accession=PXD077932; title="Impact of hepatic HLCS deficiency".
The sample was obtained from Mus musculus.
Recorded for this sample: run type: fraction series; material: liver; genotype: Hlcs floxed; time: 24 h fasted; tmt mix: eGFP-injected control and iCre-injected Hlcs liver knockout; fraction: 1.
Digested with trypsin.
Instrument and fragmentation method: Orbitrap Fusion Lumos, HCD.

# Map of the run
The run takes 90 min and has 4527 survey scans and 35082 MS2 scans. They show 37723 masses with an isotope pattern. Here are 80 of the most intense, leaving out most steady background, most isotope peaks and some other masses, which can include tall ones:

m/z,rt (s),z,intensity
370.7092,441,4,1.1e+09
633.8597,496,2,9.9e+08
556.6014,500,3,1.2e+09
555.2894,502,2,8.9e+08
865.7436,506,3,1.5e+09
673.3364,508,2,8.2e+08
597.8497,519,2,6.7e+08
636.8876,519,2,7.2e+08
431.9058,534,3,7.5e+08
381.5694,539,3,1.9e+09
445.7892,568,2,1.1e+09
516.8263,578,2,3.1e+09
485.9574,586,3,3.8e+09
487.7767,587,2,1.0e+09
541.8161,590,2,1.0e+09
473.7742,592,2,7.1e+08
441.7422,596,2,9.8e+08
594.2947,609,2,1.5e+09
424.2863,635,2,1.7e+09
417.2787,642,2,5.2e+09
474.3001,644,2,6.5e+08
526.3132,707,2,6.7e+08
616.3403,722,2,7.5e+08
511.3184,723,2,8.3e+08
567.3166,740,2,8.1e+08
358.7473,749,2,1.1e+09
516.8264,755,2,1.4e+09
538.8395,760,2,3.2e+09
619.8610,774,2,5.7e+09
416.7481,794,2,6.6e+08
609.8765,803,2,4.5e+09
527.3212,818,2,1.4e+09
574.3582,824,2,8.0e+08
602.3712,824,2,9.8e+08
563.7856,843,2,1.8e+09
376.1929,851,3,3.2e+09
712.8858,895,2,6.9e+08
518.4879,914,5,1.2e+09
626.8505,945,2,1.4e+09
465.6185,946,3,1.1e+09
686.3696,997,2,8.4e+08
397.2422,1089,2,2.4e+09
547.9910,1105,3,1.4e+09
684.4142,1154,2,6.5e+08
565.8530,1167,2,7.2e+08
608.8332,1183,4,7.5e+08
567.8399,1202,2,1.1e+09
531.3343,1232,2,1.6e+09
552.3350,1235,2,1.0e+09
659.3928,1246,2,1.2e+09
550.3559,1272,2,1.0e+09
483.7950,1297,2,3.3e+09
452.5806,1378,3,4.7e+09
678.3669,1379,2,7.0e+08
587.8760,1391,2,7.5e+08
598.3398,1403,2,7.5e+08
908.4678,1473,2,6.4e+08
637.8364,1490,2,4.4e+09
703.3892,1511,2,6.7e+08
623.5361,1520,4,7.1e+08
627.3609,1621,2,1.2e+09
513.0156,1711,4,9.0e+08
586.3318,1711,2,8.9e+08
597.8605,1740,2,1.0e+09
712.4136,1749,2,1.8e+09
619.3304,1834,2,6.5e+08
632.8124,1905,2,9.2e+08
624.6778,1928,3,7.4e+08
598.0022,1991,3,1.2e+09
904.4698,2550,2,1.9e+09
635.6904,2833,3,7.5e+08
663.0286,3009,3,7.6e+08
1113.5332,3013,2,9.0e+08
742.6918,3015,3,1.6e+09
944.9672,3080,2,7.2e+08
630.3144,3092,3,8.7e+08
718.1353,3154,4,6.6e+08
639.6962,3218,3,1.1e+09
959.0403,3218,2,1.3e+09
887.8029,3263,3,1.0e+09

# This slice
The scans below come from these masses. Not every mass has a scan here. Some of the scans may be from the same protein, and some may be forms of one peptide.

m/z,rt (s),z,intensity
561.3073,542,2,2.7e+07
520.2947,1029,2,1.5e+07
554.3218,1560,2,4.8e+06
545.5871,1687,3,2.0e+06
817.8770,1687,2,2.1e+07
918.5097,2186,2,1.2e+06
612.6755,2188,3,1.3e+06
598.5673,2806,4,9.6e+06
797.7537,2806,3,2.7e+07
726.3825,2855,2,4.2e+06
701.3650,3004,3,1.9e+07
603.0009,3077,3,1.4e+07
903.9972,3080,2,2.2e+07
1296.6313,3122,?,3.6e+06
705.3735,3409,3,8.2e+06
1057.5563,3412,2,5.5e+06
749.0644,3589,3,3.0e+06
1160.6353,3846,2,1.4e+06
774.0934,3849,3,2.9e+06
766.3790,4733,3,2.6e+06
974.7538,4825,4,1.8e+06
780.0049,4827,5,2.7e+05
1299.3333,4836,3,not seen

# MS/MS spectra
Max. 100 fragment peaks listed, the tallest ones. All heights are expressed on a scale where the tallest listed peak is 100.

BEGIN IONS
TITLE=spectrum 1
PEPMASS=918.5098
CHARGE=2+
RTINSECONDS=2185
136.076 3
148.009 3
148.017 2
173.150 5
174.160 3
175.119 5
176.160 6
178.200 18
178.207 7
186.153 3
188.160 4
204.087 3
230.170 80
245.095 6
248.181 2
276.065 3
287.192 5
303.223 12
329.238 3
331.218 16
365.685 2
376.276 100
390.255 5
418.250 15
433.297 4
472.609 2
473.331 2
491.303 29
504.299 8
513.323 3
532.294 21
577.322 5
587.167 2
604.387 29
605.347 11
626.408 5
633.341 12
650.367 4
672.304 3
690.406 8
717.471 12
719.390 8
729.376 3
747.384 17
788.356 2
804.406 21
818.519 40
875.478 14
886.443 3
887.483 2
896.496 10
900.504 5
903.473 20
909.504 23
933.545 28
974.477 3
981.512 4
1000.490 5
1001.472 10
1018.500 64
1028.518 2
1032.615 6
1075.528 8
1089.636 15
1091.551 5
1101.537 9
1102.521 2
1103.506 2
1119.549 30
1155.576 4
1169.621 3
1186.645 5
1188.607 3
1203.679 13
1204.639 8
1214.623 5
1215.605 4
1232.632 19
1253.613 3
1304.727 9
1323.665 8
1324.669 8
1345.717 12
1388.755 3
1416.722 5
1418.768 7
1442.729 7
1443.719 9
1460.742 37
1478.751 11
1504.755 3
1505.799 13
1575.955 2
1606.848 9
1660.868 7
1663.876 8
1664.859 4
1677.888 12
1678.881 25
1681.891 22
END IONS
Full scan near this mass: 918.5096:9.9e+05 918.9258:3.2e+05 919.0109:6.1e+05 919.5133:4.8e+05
Proposed sequence: [TMT6plex]-TSNTNGVDTILDK[TMT6plex]
P(correct): 99%
From: Long-chain fatty acid transport protein 2 (Slc27a2, O35488)
Assignments:
230.170	intact tag
303.223	a(1)
331.218	b(1)
376.276	y(1)
390.255	a(2)
418.250	b(2)
491.303	y(2)
504.299	a(3)
532.294	b(3)
604.387	y(3)
605.347	a(4)
633.341	b(4)
717.471	y(4)
719.390	a(5)
729.376	b(5)-H2O
747.384	b(5)
804.406	b(6)
818.519	y(5)
875.478	a(7)
886.443	b(7)-NH3
903.473	b(7)
909.504	prec-H2O++
933.545	y(6)
1000.490	b(8)-H2O
1001.472	b(8)-NH3
1018.500	b(8)
1032.615	y(7)
1089.636	y(8)
1091.551	a(9)
1101.537	b(9)-H2O
1102.521	b(9)-NH3
1119.549	b(9)
1186.645	y(9)-NH3
1203.679	y(9)
1204.639	a(10)
1214.623	b(10)-H2O
1215.605	b(10)-NH3
1232.632	b(10)
1304.727	y(10)
1345.717	b(11)
1418.768	y(11)
1442.729	b(12)-H2O
1443.719	b(12)-NH3
1460.742	b(12)
1505.799	y(12)

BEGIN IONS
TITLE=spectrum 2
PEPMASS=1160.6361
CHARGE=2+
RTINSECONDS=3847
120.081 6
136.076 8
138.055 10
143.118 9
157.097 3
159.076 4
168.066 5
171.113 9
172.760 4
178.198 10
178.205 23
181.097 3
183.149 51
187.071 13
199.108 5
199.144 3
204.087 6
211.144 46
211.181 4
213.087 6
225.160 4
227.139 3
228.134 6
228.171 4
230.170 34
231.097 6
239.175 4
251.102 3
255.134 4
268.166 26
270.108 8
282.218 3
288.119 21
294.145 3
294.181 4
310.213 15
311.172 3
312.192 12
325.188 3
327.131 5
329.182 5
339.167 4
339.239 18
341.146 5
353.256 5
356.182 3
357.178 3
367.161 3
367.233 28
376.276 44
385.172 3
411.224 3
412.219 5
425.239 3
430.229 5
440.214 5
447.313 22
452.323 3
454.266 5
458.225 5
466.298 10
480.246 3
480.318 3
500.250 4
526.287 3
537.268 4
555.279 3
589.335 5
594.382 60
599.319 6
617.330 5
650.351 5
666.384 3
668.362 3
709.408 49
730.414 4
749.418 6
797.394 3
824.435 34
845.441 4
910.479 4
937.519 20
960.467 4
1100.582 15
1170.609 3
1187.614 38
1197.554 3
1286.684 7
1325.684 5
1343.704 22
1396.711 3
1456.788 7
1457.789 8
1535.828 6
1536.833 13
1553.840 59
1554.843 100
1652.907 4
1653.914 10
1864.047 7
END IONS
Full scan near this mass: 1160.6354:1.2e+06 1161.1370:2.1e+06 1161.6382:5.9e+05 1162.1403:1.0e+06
Proposed sequence: GIGETPIVPLGVSYIDDFAK[TMT6plex]
P(correct): 99%
From: Solute carrier organic anion transporter family member 1B2 (Slco1b2, Q9JJL3)
Assignments:
120.081	Imm-F
136.076	Imm-Y
143.118	a(2)
157.097	GV internal
159.076	GE-CO internal
171.113	b(2)
181.097	TP-H2O internal
183.149	PI-CO internal
187.071	GE internal
199.108	TP internal
211.144	PI internal
213.087	ET-H2O internal
228.134	b(3)
230.170	intact tag
231.097	ET internal
251.102	SY internal
268.166	PLG internal
270.108	GET-H2O internal
288.119	GET internal
294.181	TPI-H2O internal
310.213	PIV internal
312.192	TPI internal
329.182	a(4)
339.167	b(4)-H2O
357.178	b(4)
367.233	VPLG internal
376.276	y(1)
385.172	GETP internal
430.229	a(5)
440.214	b(5)-H2O
447.313	y(2)
454.266	PLGVS internal
458.225	b(5)
537.268	b(6)-H2O
555.279	b(6)
594.382	y(3)
617.330	PLGVSY internal
650.351	b(7)-H2O
668.362	b(7)
709.408	y(4)
749.418	b(8)-H2O
824.435	y(5)
937.519	y(6)
1100.582	y(7)
1187.614	y(8)
1286.684	y(9)
1325.684	y(10)-H2O
1343.704	y(10)
1456.788	y(11)
1457.789	y(11) M+1
1535.828	y(12)-H2O
1553.840	y(12)
1554.843	y(12) M+1
1652.907	y(13)

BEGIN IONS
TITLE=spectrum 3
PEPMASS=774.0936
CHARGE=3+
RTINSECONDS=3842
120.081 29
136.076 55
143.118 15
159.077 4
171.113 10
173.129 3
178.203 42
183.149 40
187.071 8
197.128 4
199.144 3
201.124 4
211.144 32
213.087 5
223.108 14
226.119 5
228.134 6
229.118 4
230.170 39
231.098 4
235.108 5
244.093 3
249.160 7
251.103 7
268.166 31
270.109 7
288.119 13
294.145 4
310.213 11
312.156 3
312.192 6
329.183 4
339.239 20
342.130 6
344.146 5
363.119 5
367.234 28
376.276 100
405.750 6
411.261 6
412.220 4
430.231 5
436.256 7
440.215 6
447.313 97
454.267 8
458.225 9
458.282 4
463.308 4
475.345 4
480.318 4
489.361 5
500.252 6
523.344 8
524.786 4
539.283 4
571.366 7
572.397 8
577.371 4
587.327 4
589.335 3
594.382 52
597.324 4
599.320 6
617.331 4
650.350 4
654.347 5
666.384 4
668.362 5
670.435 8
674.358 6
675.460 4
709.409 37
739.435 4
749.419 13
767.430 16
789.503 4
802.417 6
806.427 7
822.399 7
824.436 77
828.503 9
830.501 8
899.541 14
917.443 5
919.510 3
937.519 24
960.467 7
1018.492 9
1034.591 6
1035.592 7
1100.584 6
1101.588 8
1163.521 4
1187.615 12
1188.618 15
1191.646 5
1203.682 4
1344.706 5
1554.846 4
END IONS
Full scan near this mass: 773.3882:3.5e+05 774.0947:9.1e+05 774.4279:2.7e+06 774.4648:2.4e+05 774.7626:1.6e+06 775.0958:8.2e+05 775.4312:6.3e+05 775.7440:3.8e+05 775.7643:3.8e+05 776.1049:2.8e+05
The same neutral mass as scan 2, in a different charge state and at about the same time. Recurring here: scan 2's y(1), y(2), y(3), y(4), y(5), y(6), y(7) and y(8).
Proposed sequence: GIGETPIVPLGVSYIDDFAK[TMT6plex]
P(correct): 99%
From: Solute carrier organic anion transporter family member 1B2 (Slco1b2, Q9JJL3)
Assignments:
120.081	Imm-F
136.076	Imm-Y
143.118	a(2)
159.077	GE-CO internal
171.113	b(2)
183.149	PI-CO internal
187.071	GE internal
197.128	VP internal
201.124	ID-CO internal
211.144	PI internal
213.087	ET-H2O internal
223.108	SY-CO internal
228.134	b(3)
229.118	ID internal
230.170	intact tag
231.098	ET internal
251.103	SY internal
268.166	PLG internal
270.109	GET-H2O internal
288.119	GET internal
310.213	PIV internal
312.192	TPI internal
344.146	IDD internal
367.234	VPLG internal
376.276	y(1)
411.261	TPIV internal
430.231	a(5)
440.215	b(5)-H2O
447.313	y(2)
454.267	PLGVS internal
458.225	b(5)
577.371	PIVPLG internal
594.382	y(3)
617.331	PLGVSY internal
650.350	b(7)-H2O
668.362	b(7)
709.409	y(4)
739.435	a(8)
749.419	b(8)-H2O
767.430	b(8)
806.427	y(5)-H2O
824.436	y(5)
919.510	y(6)-H2O
937.519	y(6)
1034.591	b(11)
1035.592	b(11) M+1
1100.584	y(7)
1101.588	y(7) M+1
1187.615	y(8)
1188.618	y(8) M+1

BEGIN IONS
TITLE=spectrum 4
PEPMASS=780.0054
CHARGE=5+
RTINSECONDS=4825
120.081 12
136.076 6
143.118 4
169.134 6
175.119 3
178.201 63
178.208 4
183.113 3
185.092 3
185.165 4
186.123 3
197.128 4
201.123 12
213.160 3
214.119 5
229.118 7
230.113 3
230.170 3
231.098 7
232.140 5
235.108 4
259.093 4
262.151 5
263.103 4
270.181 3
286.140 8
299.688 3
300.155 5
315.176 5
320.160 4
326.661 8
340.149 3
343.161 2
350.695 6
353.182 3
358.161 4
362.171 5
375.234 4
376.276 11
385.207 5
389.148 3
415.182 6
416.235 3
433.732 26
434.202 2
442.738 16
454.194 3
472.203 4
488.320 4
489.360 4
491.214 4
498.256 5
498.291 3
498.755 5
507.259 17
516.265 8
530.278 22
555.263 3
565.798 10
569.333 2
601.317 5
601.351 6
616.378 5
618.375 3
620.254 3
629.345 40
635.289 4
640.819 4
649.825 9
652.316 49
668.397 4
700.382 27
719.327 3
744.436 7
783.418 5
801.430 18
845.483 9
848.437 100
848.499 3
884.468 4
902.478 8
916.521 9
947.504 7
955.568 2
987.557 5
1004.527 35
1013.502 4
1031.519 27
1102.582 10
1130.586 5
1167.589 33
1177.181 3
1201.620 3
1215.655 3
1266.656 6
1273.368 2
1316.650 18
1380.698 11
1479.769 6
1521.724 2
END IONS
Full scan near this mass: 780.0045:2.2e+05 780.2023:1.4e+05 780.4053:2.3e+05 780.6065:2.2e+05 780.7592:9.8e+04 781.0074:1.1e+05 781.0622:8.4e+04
Proposed sequence: [TMT6plex]-GENVATTEVADIVGLVDFVEEVNVYGVPVPGHEGR
P(correct): 99%
From: Long-chain fatty acid transport protein 2 (Slc27a2, O35488)
Assignments:
120.081	Imm-F
136.076	Imm-Y
169.134	VP-CO internal
175.119	y(1)
185.165	IV-CO internal
186.123	NV-CO internal
197.128	VP internal
201.123	EV-CO internal
213.160	IV internal
214.119	NV internal
229.118	EV internal
230.170	intact tag
231.098	TE internal
232.140	y(2)
235.108	DF-CO internal
259.093	EE internal
263.103	DF internal
270.181	IVG internal
286.140	VAD internal
300.155	EVA internal
320.160	VYG internal
326.661	y(6)++
340.149	VEE-H2O internal
343.161	ENV internal
358.161	VEE internal
362.171	VDF internal
385.207	DIVG internal
415.182	EVAD internal
416.235	b(2)
434.202	NVYG internal
472.203	EEVN internal
491.214	DFVE internal
530.278	b(3)
555.263	y(5)
601.351	a(4)
629.345	b(4)
635.289	y(6)-NH3
652.316	y(6)
700.382	b(5)
783.418	b(6)-H2O
801.430	b(6)
848.437	y(8)
884.468	b(7)-H2O
902.478	b(7)
947.504	y(9)
1004.527	y(10)
1013.502	b(8)-H2O
1031.519	b(8)
1130.586	b(9)
1167.589	y(11)
1201.620	b(10)
1266.656	y(12)
1316.650	b(11)
1380.698	y(13)
1479.769	y(14)

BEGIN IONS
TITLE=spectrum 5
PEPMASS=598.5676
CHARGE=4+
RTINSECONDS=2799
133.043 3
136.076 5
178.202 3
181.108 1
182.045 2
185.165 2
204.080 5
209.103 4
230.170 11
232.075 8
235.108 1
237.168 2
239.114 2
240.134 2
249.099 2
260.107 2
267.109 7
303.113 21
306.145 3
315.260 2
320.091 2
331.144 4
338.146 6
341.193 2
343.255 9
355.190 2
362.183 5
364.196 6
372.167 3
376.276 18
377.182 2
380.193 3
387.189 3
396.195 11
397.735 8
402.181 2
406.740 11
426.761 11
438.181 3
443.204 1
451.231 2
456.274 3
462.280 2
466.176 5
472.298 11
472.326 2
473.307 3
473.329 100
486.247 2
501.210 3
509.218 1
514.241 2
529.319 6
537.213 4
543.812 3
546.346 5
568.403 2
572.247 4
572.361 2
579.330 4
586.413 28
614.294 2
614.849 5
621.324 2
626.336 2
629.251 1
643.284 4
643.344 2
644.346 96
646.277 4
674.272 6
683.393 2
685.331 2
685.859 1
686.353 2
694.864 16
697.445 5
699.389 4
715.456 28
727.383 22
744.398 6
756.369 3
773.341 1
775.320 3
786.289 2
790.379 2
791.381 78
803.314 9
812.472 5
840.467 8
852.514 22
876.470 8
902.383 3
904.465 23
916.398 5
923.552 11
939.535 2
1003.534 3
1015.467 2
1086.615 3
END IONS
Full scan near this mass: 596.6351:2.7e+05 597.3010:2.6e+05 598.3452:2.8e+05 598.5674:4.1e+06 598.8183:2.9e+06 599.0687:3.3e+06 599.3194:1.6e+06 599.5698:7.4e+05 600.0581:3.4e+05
Proposed sequence: [TMT6plex]-IEGDM[Oxidation]IVC[Carbamidomethyl]AAYAHELPK[TMT6plex]
P(correct): 99%
From: Large ribosomal subunit protein uL18 (Rpl5, P47962)
Assignments:
133.043	Imm-C(cam)
136.076	Imm-Y
181.108	AH-CO internal
204.080	C[Carbamidomethyl]A-CO internal
209.103	AH internal
230.170	intact tag
232.075	C[Carbamidomethyl]A internal
235.108	AY internal
237.168	y(2)++
239.114	HE-CO internal
249.099	HE-H2O internal
260.107	VC[Carbamidomethyl] internal
267.109	HE internal
303.113	C[Carbamidomethyl]AA internal
306.145	AAY internal
315.260	a(1)
320.091	GDM[Oxidation] internal
331.144	VC[Carbamidomethyl]A internal
338.146	AHE internal
343.255	b(1)
362.183	HEL-H2O internal
372.167	YAH internal
376.276	y(1)
377.182	AAYA internal
380.193	HEL internal
402.181	VC[Carbamidomethyl]AA internal
426.761	y(5)++
443.204	AYAH internal
451.231	AHEL internal
462.280	y(6)++
466.176	C[Carbamidomethyl]AAY internal
472.298	b(2)
473.329	y(2)
501.210	YAHE internal
529.319	b(3)
543.812	y(7)++
568.403	y(3)-H2O
579.330	y(8)++
586.413	y(3)
614.849	y(9)++
626.336	b(4)-H2O
644.346	b(4)
685.859	y(10)-H2O++
686.353	y(10)-NH3++
694.864	y(10)++
697.445	y(4)-H2O
715.456	y(4)
727.383	b(5)-CH4SO
744.398	y(11)++
791.381	b(5)
840.467	b(6)-CH4SO
852.514	y(5)
876.470	a(6)
904.465	b(6)
923.552	y(6)
939.535	b(7)-CH4SO
1003.534	b(7)
1086.615	y(7)

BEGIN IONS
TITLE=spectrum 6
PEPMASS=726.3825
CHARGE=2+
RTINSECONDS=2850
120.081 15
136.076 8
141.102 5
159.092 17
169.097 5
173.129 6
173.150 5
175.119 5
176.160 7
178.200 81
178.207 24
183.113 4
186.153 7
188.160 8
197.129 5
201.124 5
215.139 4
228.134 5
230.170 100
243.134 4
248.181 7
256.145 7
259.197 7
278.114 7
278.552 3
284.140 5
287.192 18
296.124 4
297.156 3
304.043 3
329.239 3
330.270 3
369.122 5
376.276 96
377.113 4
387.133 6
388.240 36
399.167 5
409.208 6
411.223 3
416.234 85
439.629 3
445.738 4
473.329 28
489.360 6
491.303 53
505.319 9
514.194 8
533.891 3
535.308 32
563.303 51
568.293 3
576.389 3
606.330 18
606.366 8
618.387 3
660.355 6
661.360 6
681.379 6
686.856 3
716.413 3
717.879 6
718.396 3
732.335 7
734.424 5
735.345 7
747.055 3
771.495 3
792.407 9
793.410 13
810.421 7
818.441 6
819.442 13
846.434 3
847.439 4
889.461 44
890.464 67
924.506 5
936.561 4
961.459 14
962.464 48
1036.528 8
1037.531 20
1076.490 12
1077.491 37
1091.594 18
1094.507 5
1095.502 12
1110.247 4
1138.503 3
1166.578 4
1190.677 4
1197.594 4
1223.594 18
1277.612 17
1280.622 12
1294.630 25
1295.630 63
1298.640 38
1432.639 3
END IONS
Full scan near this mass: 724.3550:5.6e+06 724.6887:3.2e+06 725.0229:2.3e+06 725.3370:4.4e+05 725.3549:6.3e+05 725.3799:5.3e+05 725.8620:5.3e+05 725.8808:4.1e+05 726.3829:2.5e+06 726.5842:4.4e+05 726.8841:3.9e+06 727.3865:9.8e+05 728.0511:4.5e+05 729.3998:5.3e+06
Proposed sequence: [TMT6plex]-GEFPWDDK[TMT6plex]
P(correct): 99%
From: Mitochondrial inner membrane m-AAA protease component AFG3L1 (Afg3l1, Q920A7)
Assignments:
120.081	Imm-F
159.092	Imm-W
230.170	intact tag
259.197	a(1)
287.192	b(1)
376.276	y(1)
388.240	a(2)
399.167	PWD internal
416.234	b(2)
491.303	y(2)
514.194	PWDD internal
535.308	a(3)
563.303	b(3)
606.330	y(3)
660.355	b(4)
792.407	y(4)
818.441	a(5)
846.434	b(5)
889.461	y(5)
961.459	b(6)
1036.528	y(6)
1076.490	b(7)

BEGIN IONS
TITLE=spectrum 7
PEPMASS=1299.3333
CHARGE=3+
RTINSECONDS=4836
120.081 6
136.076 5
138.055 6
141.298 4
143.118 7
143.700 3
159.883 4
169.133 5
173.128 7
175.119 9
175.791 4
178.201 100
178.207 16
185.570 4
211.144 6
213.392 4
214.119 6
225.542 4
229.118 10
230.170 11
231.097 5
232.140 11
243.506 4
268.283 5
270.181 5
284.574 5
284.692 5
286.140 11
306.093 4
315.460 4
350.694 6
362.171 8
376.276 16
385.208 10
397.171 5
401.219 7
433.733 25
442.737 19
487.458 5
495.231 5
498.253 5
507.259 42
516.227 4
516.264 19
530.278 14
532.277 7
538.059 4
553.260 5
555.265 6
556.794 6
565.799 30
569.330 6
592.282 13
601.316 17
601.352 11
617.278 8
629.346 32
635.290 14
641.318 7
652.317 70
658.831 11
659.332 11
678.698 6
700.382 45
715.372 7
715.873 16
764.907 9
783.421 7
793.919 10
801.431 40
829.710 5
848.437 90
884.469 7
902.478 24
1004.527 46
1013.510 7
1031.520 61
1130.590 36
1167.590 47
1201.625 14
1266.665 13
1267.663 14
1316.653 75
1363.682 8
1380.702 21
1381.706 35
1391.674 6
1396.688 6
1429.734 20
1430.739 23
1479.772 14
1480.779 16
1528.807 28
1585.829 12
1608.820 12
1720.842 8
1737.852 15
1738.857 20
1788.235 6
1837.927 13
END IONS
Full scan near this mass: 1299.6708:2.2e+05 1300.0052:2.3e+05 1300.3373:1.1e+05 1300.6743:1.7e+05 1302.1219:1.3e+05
The same neutral mass as scan 4, at another charge and at about the same time. Shared peaks include that scan's y(5), y(6), y(8), y(10), y(11), y(12), y(13) and y(14).
Proposed sequence: [TMT6plex]-GENVATTEVADIVGLVDFVEEVNVYGVPVPGHEGR
P(correct): 99%
From: Long-chain fatty acid transport protein 2 (Slc27a2, O35488)
Assignments:
120.081	Imm-F
136.076	Imm-Y
175.119	y(1)
214.119	NV internal
229.118	EV internal
230.170	intact tag
231.097	TE internal
232.140	y(2)
270.181	IVG internal
286.140	VAD internal
362.171	VDF internal
385.208	DIVG internal
530.278	b(3)
555.265	y(5)
601.352	a(4)
629.346	b(4)
635.290	y(6)-NH3
652.317	y(6)
700.382	b(5)
783.421	b(6)-H2O
801.431	b(6)
848.437	y(8)
884.469	b(7)-H2O
902.478	b(7)
1004.527	y(10)
1013.510	b(8)-H2O
1031.520	b(8)
1130.590	b(9)
1167.590	y(11)
1201.625	b(10)
1266.665	y(12)
1267.663	y(12) M+1
1316.653	b(11)
1363.682	y(13)-NH3
1380.702	y(13)
1429.734	b(12)
1430.739	b(12) M+1
1479.772	y(14)
1480.779	y(14) M+1
1528.807	b(13)
1585.829	b(14)
1608.820	y(15)
1720.842	y(16)-NH3
1737.852	y(16)
1738.857	y(16) M+1

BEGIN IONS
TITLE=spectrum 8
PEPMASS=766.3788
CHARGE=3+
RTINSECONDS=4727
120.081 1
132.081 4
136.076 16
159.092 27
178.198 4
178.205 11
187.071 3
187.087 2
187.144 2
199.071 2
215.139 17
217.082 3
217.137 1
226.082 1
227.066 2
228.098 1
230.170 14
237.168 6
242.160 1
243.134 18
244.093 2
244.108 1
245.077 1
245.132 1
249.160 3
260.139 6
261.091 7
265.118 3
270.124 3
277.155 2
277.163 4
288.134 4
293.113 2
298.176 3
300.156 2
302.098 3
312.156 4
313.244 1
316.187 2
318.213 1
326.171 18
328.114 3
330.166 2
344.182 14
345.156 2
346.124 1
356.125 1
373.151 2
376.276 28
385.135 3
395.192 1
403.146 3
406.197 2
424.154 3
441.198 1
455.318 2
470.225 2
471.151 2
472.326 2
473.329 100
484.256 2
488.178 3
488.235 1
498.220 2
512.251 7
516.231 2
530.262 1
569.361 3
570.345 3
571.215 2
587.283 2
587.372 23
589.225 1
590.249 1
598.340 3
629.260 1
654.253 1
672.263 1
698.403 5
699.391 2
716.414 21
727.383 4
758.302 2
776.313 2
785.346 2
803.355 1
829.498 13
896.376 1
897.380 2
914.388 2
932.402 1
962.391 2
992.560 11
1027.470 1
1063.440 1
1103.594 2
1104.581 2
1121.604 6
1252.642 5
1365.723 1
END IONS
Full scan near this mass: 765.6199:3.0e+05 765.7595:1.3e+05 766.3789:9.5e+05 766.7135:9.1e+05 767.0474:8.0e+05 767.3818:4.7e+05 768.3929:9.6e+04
Proposed sequence: no confident match

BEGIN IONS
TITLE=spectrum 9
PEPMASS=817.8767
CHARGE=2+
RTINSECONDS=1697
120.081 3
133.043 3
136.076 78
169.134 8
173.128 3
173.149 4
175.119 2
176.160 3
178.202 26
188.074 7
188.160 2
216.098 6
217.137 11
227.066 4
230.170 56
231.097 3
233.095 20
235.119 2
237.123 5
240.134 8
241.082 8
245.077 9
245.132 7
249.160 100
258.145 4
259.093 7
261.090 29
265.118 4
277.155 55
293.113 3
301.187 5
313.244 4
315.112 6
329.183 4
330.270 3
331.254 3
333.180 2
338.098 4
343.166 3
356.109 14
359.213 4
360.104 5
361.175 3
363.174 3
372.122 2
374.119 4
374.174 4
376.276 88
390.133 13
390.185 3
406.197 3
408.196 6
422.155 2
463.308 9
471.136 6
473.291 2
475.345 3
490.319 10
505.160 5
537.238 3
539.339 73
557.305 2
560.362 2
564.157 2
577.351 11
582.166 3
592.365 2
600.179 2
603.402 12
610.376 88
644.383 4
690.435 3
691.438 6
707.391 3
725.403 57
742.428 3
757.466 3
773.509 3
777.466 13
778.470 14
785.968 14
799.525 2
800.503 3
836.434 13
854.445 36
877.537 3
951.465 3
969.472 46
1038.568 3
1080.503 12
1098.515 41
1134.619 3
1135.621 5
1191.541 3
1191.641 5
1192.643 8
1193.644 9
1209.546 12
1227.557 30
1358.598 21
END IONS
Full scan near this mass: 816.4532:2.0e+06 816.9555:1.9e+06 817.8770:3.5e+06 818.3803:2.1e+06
Proposed sequence: YLMEEDEDAYK[TMT6plex]
P(correct): 99%
From: Large ribosomal subunit protein uL18 (Rpl5, P47962)
Assignments:
136.076	Imm-Y
217.137	LM-CO internal
227.066	ED-H2O internal
230.170	intact tag
231.097	EE-CO internal
233.095	ME-CO internal
241.082	EE-H2O internal
245.077	ED internal
245.132	LM internal
249.160	a(2)
259.093	EE internal
261.090	ME internal
277.155	b(2)
356.109	EED-H2O internal
360.104	DED internal
372.122	MEE-H2O internal
374.119	EED internal
374.174	LME internal
376.276	y(1)
390.133	MEE internal
390.185	b(3)-H2O
408.196	b(3)
505.160	MEED internal
537.238	b(4)
539.339	y(2)
592.365	y(3)-H2O
610.376	y(3)
707.391	y(4)-H2O
725.403	y(4)
836.434	y(5)-H2O
854.445	y(5)
951.465	y(6)-H2O
969.472	y(6)
1080.503	y(7)-H2O
1098.515	y(7)
1209.546	y(8)-H2O
1227.557	y(8)
1358.598	y(9)

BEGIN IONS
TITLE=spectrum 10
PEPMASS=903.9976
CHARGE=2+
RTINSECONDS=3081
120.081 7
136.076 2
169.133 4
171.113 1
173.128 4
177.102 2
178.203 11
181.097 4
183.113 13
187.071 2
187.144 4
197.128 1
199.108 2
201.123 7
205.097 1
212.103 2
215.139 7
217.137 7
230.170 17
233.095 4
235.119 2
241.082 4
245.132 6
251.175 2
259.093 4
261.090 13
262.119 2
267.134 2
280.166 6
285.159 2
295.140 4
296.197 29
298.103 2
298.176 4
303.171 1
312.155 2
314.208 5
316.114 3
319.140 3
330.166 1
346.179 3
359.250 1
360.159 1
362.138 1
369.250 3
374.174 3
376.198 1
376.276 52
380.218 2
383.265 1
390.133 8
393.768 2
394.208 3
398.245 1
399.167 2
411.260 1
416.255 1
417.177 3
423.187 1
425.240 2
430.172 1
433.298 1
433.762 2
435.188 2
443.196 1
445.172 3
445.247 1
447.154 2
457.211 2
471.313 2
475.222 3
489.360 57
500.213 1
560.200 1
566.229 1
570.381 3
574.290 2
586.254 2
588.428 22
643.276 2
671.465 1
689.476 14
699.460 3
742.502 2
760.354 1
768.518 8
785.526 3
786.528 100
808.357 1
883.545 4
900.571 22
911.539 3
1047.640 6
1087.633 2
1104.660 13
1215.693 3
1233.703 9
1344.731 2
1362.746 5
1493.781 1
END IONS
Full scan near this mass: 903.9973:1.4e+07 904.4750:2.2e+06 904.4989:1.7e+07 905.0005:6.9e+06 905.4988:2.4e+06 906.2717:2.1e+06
Proposed sequence: VTLMEEGFNPTVIK[TMT6plex]
P(correct): 99%
From: Long-chain fatty acid transport protein 2 (Slc27a2, O35488)
Assignments:
120.081	Imm-F
171.113	PT-CO internal
173.128	a(2)
177.102	GF-CO internal
181.097	PT-H2O internal
183.113	b(2)-H2O
187.071	EG internal
187.144	TL-CO internal
197.128	TL-H2O internal
199.108	PT internal
201.123	b(2)
205.097	GF internal
212.103	NP internal
215.139	TL internal
217.137	LM-CO internal
230.170	intact tag
233.095	ME-CO internal
241.082	EE-H2O internal
245.132	LM internal
259.093	EE internal
261.090	ME internal
262.119	FN internal
280.166	PTV-H2O internal
296.197	b(3)-H2O
298.103	EEG-H2O internal
298.176	PTV internal
314.208	b(3)
316.114	EEG internal
319.140	GFN internal
346.179	TLM internal
359.250	y(1)-NH3
374.174	LME internal
376.276	y(1)
390.133	MEE internal
411.260	PTVI internal
445.247	b(4)
447.154	MEEG internal
475.222	TLME internal
489.360	y(2)
574.290	b(5)
588.428	y(3)
671.465	y(4)-H2O
689.476	y(4)
760.354	b(7)
768.518	y(5)-H2O
786.528	y(5)
883.545	y(6)-NH3
900.571	y(6)
1047.640	y(7)
1087.633	y(8)-NH3
1104.660	y(8)
1215.693	y(9)-H2O
1233.703	y(9)
1344.731	y(10)-H2O
1362.746	y(10)
1493.781	y(11)

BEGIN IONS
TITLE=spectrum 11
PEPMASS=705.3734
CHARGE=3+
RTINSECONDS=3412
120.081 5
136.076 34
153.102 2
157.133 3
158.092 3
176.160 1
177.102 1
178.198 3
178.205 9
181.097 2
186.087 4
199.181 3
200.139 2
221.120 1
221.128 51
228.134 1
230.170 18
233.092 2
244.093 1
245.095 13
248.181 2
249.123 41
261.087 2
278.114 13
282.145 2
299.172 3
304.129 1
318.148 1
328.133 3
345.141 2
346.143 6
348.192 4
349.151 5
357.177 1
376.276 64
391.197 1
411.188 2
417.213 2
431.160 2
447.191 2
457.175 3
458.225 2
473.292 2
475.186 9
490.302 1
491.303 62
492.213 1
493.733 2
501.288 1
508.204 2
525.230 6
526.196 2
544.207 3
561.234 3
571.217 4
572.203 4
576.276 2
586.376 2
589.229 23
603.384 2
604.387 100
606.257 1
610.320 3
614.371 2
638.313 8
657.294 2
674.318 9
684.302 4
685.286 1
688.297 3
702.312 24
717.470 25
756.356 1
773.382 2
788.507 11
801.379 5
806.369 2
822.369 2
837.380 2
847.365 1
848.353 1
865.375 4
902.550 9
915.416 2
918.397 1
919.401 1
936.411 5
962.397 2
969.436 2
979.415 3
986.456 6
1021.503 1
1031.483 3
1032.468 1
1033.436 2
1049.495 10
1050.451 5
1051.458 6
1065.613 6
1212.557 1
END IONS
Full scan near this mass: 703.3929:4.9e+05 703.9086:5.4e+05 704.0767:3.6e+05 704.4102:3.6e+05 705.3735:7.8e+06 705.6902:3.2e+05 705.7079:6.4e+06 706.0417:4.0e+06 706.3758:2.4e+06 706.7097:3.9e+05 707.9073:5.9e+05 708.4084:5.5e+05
Proposed sequence: TFVPM[Oxidation]TENIYNAIIDK[TMT6plex]
P(correct): 95%
From: Long-chain fatty acid transport protein 2 (Slc27a2, O35488)
Assignments:
120.081	Imm-F
136.076	Imm-Y
158.092	NA-CO internal
186.087	NA internal
200.139	NI-CO internal
221.128	a(2)
228.134	NI internal
230.170	intact tag
244.093	EN internal
245.095	PM[Oxidation] internal
249.123	b(2)
278.114	YN internal
299.172	NAI internal
328.133	PM[Oxidation]T-H2O internal
345.141	TEN internal
346.143	PM[Oxidation]T internal
348.192	b(3)
349.151	YNA internal
357.177	ENI internal
376.276	y(1)
391.197	NIY internal
458.225	TENI internal
473.292	y(2)-H2O
475.186	PM[Oxidation]TE internal
491.303	y(2)
586.376	y(3)-H2O
589.229	PM[Oxidation]TEN internal
604.387	y(3)
702.312	PM[Oxidation]TENI internal
717.470	y(4)
788.507	y(5)
822.369	b(7)
902.550	y(6)
918.397	b(8)-H2O
919.401	b(8)-H2O M+1
936.411	b(8)
1021.503	a(9)
1031.483	b(9)-H2O
1032.468	b(9)-NH3
1049.495	b(9)
1065.613	y(7)
1212.557	b(10)

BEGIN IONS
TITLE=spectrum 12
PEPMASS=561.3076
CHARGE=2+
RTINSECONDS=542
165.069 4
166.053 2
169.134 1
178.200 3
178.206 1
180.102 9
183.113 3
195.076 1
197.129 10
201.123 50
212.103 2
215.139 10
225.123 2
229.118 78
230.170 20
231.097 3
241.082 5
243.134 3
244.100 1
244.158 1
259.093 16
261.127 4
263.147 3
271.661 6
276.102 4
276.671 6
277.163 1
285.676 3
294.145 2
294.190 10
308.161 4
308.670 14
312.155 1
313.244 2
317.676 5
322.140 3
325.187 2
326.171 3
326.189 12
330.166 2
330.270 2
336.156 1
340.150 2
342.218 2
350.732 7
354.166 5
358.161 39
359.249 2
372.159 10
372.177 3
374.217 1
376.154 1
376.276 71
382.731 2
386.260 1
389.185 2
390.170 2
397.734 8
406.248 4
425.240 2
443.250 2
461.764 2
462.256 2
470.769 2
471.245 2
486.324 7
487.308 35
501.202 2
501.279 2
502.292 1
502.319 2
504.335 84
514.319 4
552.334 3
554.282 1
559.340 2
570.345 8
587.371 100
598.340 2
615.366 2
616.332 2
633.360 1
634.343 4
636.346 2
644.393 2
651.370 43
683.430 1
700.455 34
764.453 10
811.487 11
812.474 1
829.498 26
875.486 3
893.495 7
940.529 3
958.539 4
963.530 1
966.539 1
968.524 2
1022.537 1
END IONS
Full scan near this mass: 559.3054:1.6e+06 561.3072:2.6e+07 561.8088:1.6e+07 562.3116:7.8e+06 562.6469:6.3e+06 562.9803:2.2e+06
Proposed sequence: VEEIM[Oxidation]QK[TMT6plex]
P(correct): 99%
From: Protein phosphatase 1B (Ppm1b, P36993)
Assignments:
201.123	a(2)
215.139	EI-CO internal
225.123	EI-H2O internal
229.118	b(2)
230.170	intact tag
231.097	EE-CO internal
241.082	EE-H2O internal
243.134	EI internal
259.093	EE internal
261.127	IM[Oxidation] internal
276.102	M[Oxidation]Q internal
330.166	a(3)
340.150	b(3)-H2O
350.732	y(4)-CH4SO++
354.166	EEI-H2O internal
358.161	b(3)
359.249	y(1)-NH3
372.159	EIM[Oxidation]-H2O internal
372.177	EEI internal
374.217	y(4)-NH3++
376.276	y(1)
382.731	y(4)++
389.185	IM[Oxidation]Q internal
390.170	EIM[Oxidation] internal
443.250	a(4)
471.245	b(4)
486.324	y(2)-H2O
487.308	y(2)-NH3
504.335	y(2)
554.282	b(5)-CH4SO
587.371	y(3)-CH4SO
633.360	y(3)-H2O
634.343	y(3)-NH3
651.370	y(3)
700.455	y(4)-CH4SO
764.453	y(4)
829.498	y(5)-CH4SO
875.486	y(5)-H2O
893.495	y(5)
958.539	y(6)-CH4SO
1022.537	y(6)

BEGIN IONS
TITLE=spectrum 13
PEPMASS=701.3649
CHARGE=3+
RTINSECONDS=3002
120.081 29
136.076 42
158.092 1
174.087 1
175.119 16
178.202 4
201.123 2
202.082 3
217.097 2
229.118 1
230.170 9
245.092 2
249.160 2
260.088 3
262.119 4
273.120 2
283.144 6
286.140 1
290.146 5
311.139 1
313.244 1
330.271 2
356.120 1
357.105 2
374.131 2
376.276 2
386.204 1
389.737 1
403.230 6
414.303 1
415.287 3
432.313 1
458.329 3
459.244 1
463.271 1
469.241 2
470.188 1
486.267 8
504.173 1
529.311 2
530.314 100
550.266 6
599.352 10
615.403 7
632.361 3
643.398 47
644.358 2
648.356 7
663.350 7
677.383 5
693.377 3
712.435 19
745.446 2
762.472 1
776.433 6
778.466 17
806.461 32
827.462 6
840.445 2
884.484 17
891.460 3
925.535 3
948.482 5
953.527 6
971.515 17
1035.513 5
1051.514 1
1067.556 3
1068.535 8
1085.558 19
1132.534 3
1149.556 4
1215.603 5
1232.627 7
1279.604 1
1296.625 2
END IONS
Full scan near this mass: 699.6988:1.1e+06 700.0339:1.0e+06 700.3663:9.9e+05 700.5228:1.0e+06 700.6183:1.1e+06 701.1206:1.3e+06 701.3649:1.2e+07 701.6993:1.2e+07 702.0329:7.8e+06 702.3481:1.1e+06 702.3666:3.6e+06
Proposed sequence: K[TMT6plex]GDIYFNSGDLLM[Oxidation]IDR
P(correct): 95%
From: Long-chain fatty acid transport protein 2 (Slc27a2, O35488)
Assignments:
120.081	Imm-F
136.076	Imm-Y
158.092	y(1)-NH3
174.087	NS-CO internal
175.119	y(1)
201.123	DI-CO internal
202.082	NS internal
229.118	DI internal
230.170	intact tag
260.088	SGD internal
262.119	FN internal
273.120	y(2)-NH3
283.144	YF-CO internal
286.140	GDI internal
290.146	y(2)
311.139	YF internal
330.271	a(1)
374.131	NSGD internal
386.204	y(3)-NH3
403.230	y(3)
415.287	b(2)
486.267	y(4)-CH4SO
530.314	b(3)
550.266	y(4)
599.352	y(5)-CH4SO
615.403	a(4)
643.398	b(4)
663.350	y(5)
712.435	y(6)-CH4SO
776.433	y(6)
778.466	a(5)
806.461	b(5)
827.462	y(7)-CH4SO
884.484	y(8)-CH4SO
891.460	y(7)
925.535	a(6)
948.482	y(8)
953.527	b(6)
971.515	y(9)-CH4SO
1035.513	y(9)
1085.558	y(10)-CH4SO
1132.534	y(10)-NH3
1149.556	y(10)
1232.627	y(11)-CH4SO
1279.604	y(11)-NH3
1296.625	y(11)

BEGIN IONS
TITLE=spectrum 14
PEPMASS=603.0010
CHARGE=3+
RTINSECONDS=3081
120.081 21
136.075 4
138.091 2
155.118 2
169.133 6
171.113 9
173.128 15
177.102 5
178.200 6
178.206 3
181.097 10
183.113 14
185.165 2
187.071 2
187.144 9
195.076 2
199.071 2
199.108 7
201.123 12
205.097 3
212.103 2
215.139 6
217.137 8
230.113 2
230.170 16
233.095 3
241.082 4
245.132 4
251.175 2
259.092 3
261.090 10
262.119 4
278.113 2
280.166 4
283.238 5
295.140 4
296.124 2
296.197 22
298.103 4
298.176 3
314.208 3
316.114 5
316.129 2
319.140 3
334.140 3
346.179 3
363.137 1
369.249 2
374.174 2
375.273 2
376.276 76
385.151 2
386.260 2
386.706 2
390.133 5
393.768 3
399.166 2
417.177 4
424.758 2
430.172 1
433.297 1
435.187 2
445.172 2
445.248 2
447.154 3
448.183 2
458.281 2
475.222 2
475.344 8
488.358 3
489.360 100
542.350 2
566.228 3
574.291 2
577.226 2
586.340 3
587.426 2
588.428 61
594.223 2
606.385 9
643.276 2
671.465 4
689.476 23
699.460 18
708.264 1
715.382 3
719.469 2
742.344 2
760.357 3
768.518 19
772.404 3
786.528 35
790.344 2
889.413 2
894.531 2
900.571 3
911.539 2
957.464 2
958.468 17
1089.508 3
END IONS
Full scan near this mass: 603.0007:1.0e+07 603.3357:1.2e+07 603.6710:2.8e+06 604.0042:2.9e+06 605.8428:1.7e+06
Same neutral mass as scan 10, in a different charge state and at about the same time. The peaks in common include scan 10's b(5), b(7), y(1), y(2), y(3), y(4), y(5) and y(6).
Proposed sequence: VTLMEEGFNPTVIK[TMT6plex]
P(correct): 99%
From: Long-chain fatty acid transport protein 2 (Slc27a2, O35488)
Assignments:
120.081	Imm-F
171.113	PT-CO internal
173.128	a(2)
177.102	GF-CO internal
181.097	PT-H2O internal
183.113	b(2)-H2O
187.071	EG internal
187.144	TL-CO internal
199.108	PT internal
201.123	b(2)
205.097	GF internal
212.103	NP internal
215.139	TL internal
217.137	LM-CO internal
230.170	intact tag
233.095	ME-CO internal
241.082	EE-H2O internal
245.132	LM internal
259.092	EE internal
261.090	ME internal
262.119	FN internal
280.166	PTV-H2O internal
296.197	b(3)-H2O
298.103	EEG-H2O internal
298.176	PTV internal
314.208	b(3)
316.114	EEG internal
316.129	EGF-H2O internal
319.140	GFN internal
334.140	EGF internal
346.179	TLM internal
374.174	LME internal
376.276	y(1)
390.133	MEE internal
393.768	y(5)++
445.248	b(4)
447.154	MEEG internal
448.183	EGFN internal
475.222	TLME internal
489.360	y(2)
574.291	b(5)
588.428	y(3)
671.465	y(4)-H2O
689.476	y(4)
742.344	b(7)-H2O
760.357	b(7)
768.518	y(5)-H2O
786.528	y(5)
889.413	b(8)-H2O
900.571	y(6)

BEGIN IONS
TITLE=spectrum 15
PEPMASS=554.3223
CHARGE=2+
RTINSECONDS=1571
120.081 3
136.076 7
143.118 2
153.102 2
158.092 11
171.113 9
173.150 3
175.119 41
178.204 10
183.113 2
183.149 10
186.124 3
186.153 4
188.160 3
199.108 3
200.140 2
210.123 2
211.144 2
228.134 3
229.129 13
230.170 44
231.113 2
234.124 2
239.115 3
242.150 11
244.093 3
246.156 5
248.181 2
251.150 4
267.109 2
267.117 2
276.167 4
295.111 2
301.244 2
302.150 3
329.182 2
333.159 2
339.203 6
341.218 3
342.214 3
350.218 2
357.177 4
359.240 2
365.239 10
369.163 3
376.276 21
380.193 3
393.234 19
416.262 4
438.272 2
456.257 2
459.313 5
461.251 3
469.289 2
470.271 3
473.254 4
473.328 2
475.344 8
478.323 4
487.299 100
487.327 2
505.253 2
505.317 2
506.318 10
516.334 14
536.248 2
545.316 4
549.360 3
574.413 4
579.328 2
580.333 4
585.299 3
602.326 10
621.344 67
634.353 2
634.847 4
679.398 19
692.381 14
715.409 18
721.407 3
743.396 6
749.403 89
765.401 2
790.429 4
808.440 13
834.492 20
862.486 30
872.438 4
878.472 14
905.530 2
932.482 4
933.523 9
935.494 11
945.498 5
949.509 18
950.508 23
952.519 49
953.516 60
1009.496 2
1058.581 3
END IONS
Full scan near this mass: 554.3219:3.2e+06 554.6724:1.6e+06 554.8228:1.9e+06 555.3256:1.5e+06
Proposed sequence: [TMT6plex]-YLDAGLAR
P(correct): 99%
From: Large ribosomal subunit protein uL18 (Rpl5, P47962)
Assignments:
136.076	Imm-Y
143.118	GL-CO internal
158.092	y(1)-NH3
171.113	GL internal
175.119	y(1)
229.129	y(2)-NH3
230.170	intact tag
242.150	AGL internal
244.093	DAG internal
246.156	y(2)
342.214	y(3)-NH3
357.177	LDAG internal
359.240	y(3)
365.239	a(1)
393.234	b(1)
416.262	y(4)
470.271	y(5)-NH3
478.323	a(2)
487.299	y(5)
506.318	b(2)
545.316	prec-H2O++
585.299	y(6)-NH3
602.326	y(6)
621.344	b(3)
692.381	b(4)
715.409	y(7)
721.407	a(5)
749.403	b(5)
834.492	a(6)
862.486	b(6)
905.530	a(7)
933.523	b(7)

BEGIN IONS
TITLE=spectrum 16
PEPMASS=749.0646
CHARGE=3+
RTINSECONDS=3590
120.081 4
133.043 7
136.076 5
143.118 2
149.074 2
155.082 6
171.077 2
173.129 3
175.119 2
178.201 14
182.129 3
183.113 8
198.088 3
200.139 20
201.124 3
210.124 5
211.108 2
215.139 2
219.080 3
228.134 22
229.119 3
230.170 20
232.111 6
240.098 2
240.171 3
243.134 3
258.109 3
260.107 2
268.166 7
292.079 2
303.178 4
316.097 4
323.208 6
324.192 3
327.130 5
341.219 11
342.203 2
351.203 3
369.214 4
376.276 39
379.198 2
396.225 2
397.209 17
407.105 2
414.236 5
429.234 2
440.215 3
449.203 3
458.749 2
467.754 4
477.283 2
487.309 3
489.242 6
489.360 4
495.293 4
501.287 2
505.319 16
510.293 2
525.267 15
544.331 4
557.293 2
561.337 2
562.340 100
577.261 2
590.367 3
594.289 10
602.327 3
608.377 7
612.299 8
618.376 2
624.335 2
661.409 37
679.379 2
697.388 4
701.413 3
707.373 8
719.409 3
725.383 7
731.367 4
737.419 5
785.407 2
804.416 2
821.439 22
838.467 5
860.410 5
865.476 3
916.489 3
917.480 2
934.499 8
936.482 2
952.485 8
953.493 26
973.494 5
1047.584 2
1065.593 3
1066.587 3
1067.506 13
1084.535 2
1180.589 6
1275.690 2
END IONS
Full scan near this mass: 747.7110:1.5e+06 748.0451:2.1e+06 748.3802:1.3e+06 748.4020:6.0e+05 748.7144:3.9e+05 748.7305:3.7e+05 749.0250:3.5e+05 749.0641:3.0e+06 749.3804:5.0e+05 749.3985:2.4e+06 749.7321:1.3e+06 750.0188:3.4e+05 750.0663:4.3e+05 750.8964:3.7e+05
Proposed sequence: QVIPGLEQSLLDMC[Carbamidomethyl]VGEK[TMT6plex]
P(correct): 99%
From: Peptidyl-prolyl cis-trans isomerase FKBP11 (Fkbp11, Q9D1M7)
Assignments:
133.043	Imm-C(cam)
155.082	PG internal
173.129	SL-CO internal
183.113	SL-H2O internal
200.139	a(2)
201.124	SL internal
210.124	b(2)-H2O
211.108	b(2)-NH3
215.139	LE-CO internal
228.134	b(2)
229.119	LD internal
230.170	intact tag
232.111	C[Carbamidomethyl]V-CO internal
240.098	EQ-H2O internal
243.134	LE internal
258.109	EQ internal
260.107	C[Carbamidomethyl]V internal
268.166	IPG internal
292.079	MC[Carbamidomethyl] internal
323.208	b(3)-H2O
324.192	b(3)-NH3
341.219	b(3)
342.203	LLD internal
376.276	y(1)
397.209	PGLE internal
407.105	DMC[Carbamidomethyl] internal
429.234	SLLD internal
477.283	b(5)-H2O
487.309	y(2)-H2O
495.293	b(5)
505.319	y(2)
525.267	PGLEQ internal
544.331	y(3)-H2O
562.340	y(3)
590.367	b(6)-H2O
608.377	b(6)
612.299	PGLEQS internal
661.409	y(4)
719.409	b(7)-H2O
737.419	b(7)
804.416	y(5)-NH3
821.439	y(5)
865.476	b(8)
934.499	b(9)-H2O
952.485	y(6)
1047.584	b(10)-H2O
1065.593	b(10)
1066.587	b(10) M+1
1067.506	y(7)
1180.589	y(8)
1275.690	b(12)-H2O

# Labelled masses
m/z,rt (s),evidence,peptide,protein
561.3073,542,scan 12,VEEIM[Oxidation]QK[TMT6plex],Ppm1b
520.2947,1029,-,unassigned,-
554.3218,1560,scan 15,[TMT6plex]-YLDAGLAR,Rpl5
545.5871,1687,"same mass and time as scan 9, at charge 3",YLMEEDEDAYK[TMT6plex],Rpl5
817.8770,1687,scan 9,YLMEEDEDAYK[TMT6plex],Rpl5
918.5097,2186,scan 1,[TMT6plex]-TSNTNGVDTILDK[TMT6plex],Slc27a2
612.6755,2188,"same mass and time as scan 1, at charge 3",[TMT6plex]-TSNTNGVDTILDK[TMT6plex],Slc27a2
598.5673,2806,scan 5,[TMT6plex]-IEGDM[Oxidation]IVC[Carbamidomethyl]AAYAHELPK[TMT6plex],Rpl5
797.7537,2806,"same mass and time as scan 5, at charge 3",[TMT6plex]-IEGDM[Oxidation]IVC[Carbamidomethyl]AAYAHELPK[TMT6plex],Rpl5
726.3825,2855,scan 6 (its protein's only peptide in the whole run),[TMT6plex]-GEFPWDDK[TMT6plex],Afg3l1 (rests on one peptide)
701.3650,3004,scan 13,K[TMT6plex]GDIYFNSGDLLM[Oxidation]IDR,Slc27a2
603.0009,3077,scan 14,VTLMEEGFNPTVIK[TMT6plex],Slc27a2
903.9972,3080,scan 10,VTLMEEGFNPTVIK[TMT6plex],Slc27a2
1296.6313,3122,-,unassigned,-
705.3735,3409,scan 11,TFVPM[Oxidation]TENIYNAIIDK[TMT6plex],Slc27a2
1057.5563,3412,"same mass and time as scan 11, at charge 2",TFVPM[Oxidation]TENIYNAIIDK[TMT6plex],Slc27a2
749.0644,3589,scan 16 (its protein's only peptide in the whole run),QVIPGLEQSLLDMC[Carbamidomethyl]VGEK[TMT6plex],Fkbp11 (rests on one peptide)
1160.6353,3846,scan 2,GIGETPIVPLGVSYIDDFAK[TMT6plex],Slco1b2
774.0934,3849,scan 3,GIGETPIVPLGVSYIDDFAK[TMT6plex],Slco1b2
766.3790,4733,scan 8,unassigned,-
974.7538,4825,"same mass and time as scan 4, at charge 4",[TMT6plex]-GENVATTEVADIVGLVDFVEEVNVYGVPVPGHEGR,Slc27a2
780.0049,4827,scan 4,[TMT6plex]-GENVATTEVADIVGLVDFVEEVNVYGVPVPGHEGR,Slc27a2
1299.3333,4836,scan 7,[TMT6plex]-GENVATTEVADIVGLVDFVEEVNVYGVPVPGHEGR,Slc27a2

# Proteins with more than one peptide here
- Scans 1, 4, 7, 10, 11, 13 and 14: 5 peptides of Long-chain fatty acid transport protein 2 (Slc27a2, O35488). These scans cover residues 185-197, 456-471, 489-523, 576-589 and 601-616 of its 620 residues.
- Scans 5, 9 and 15: 3 peptides of Large ribosomal subunit protein uL18 (Rpl5, P47962). These scans cover residues 69-85, 145-152 and 210-220 of its 297 residues.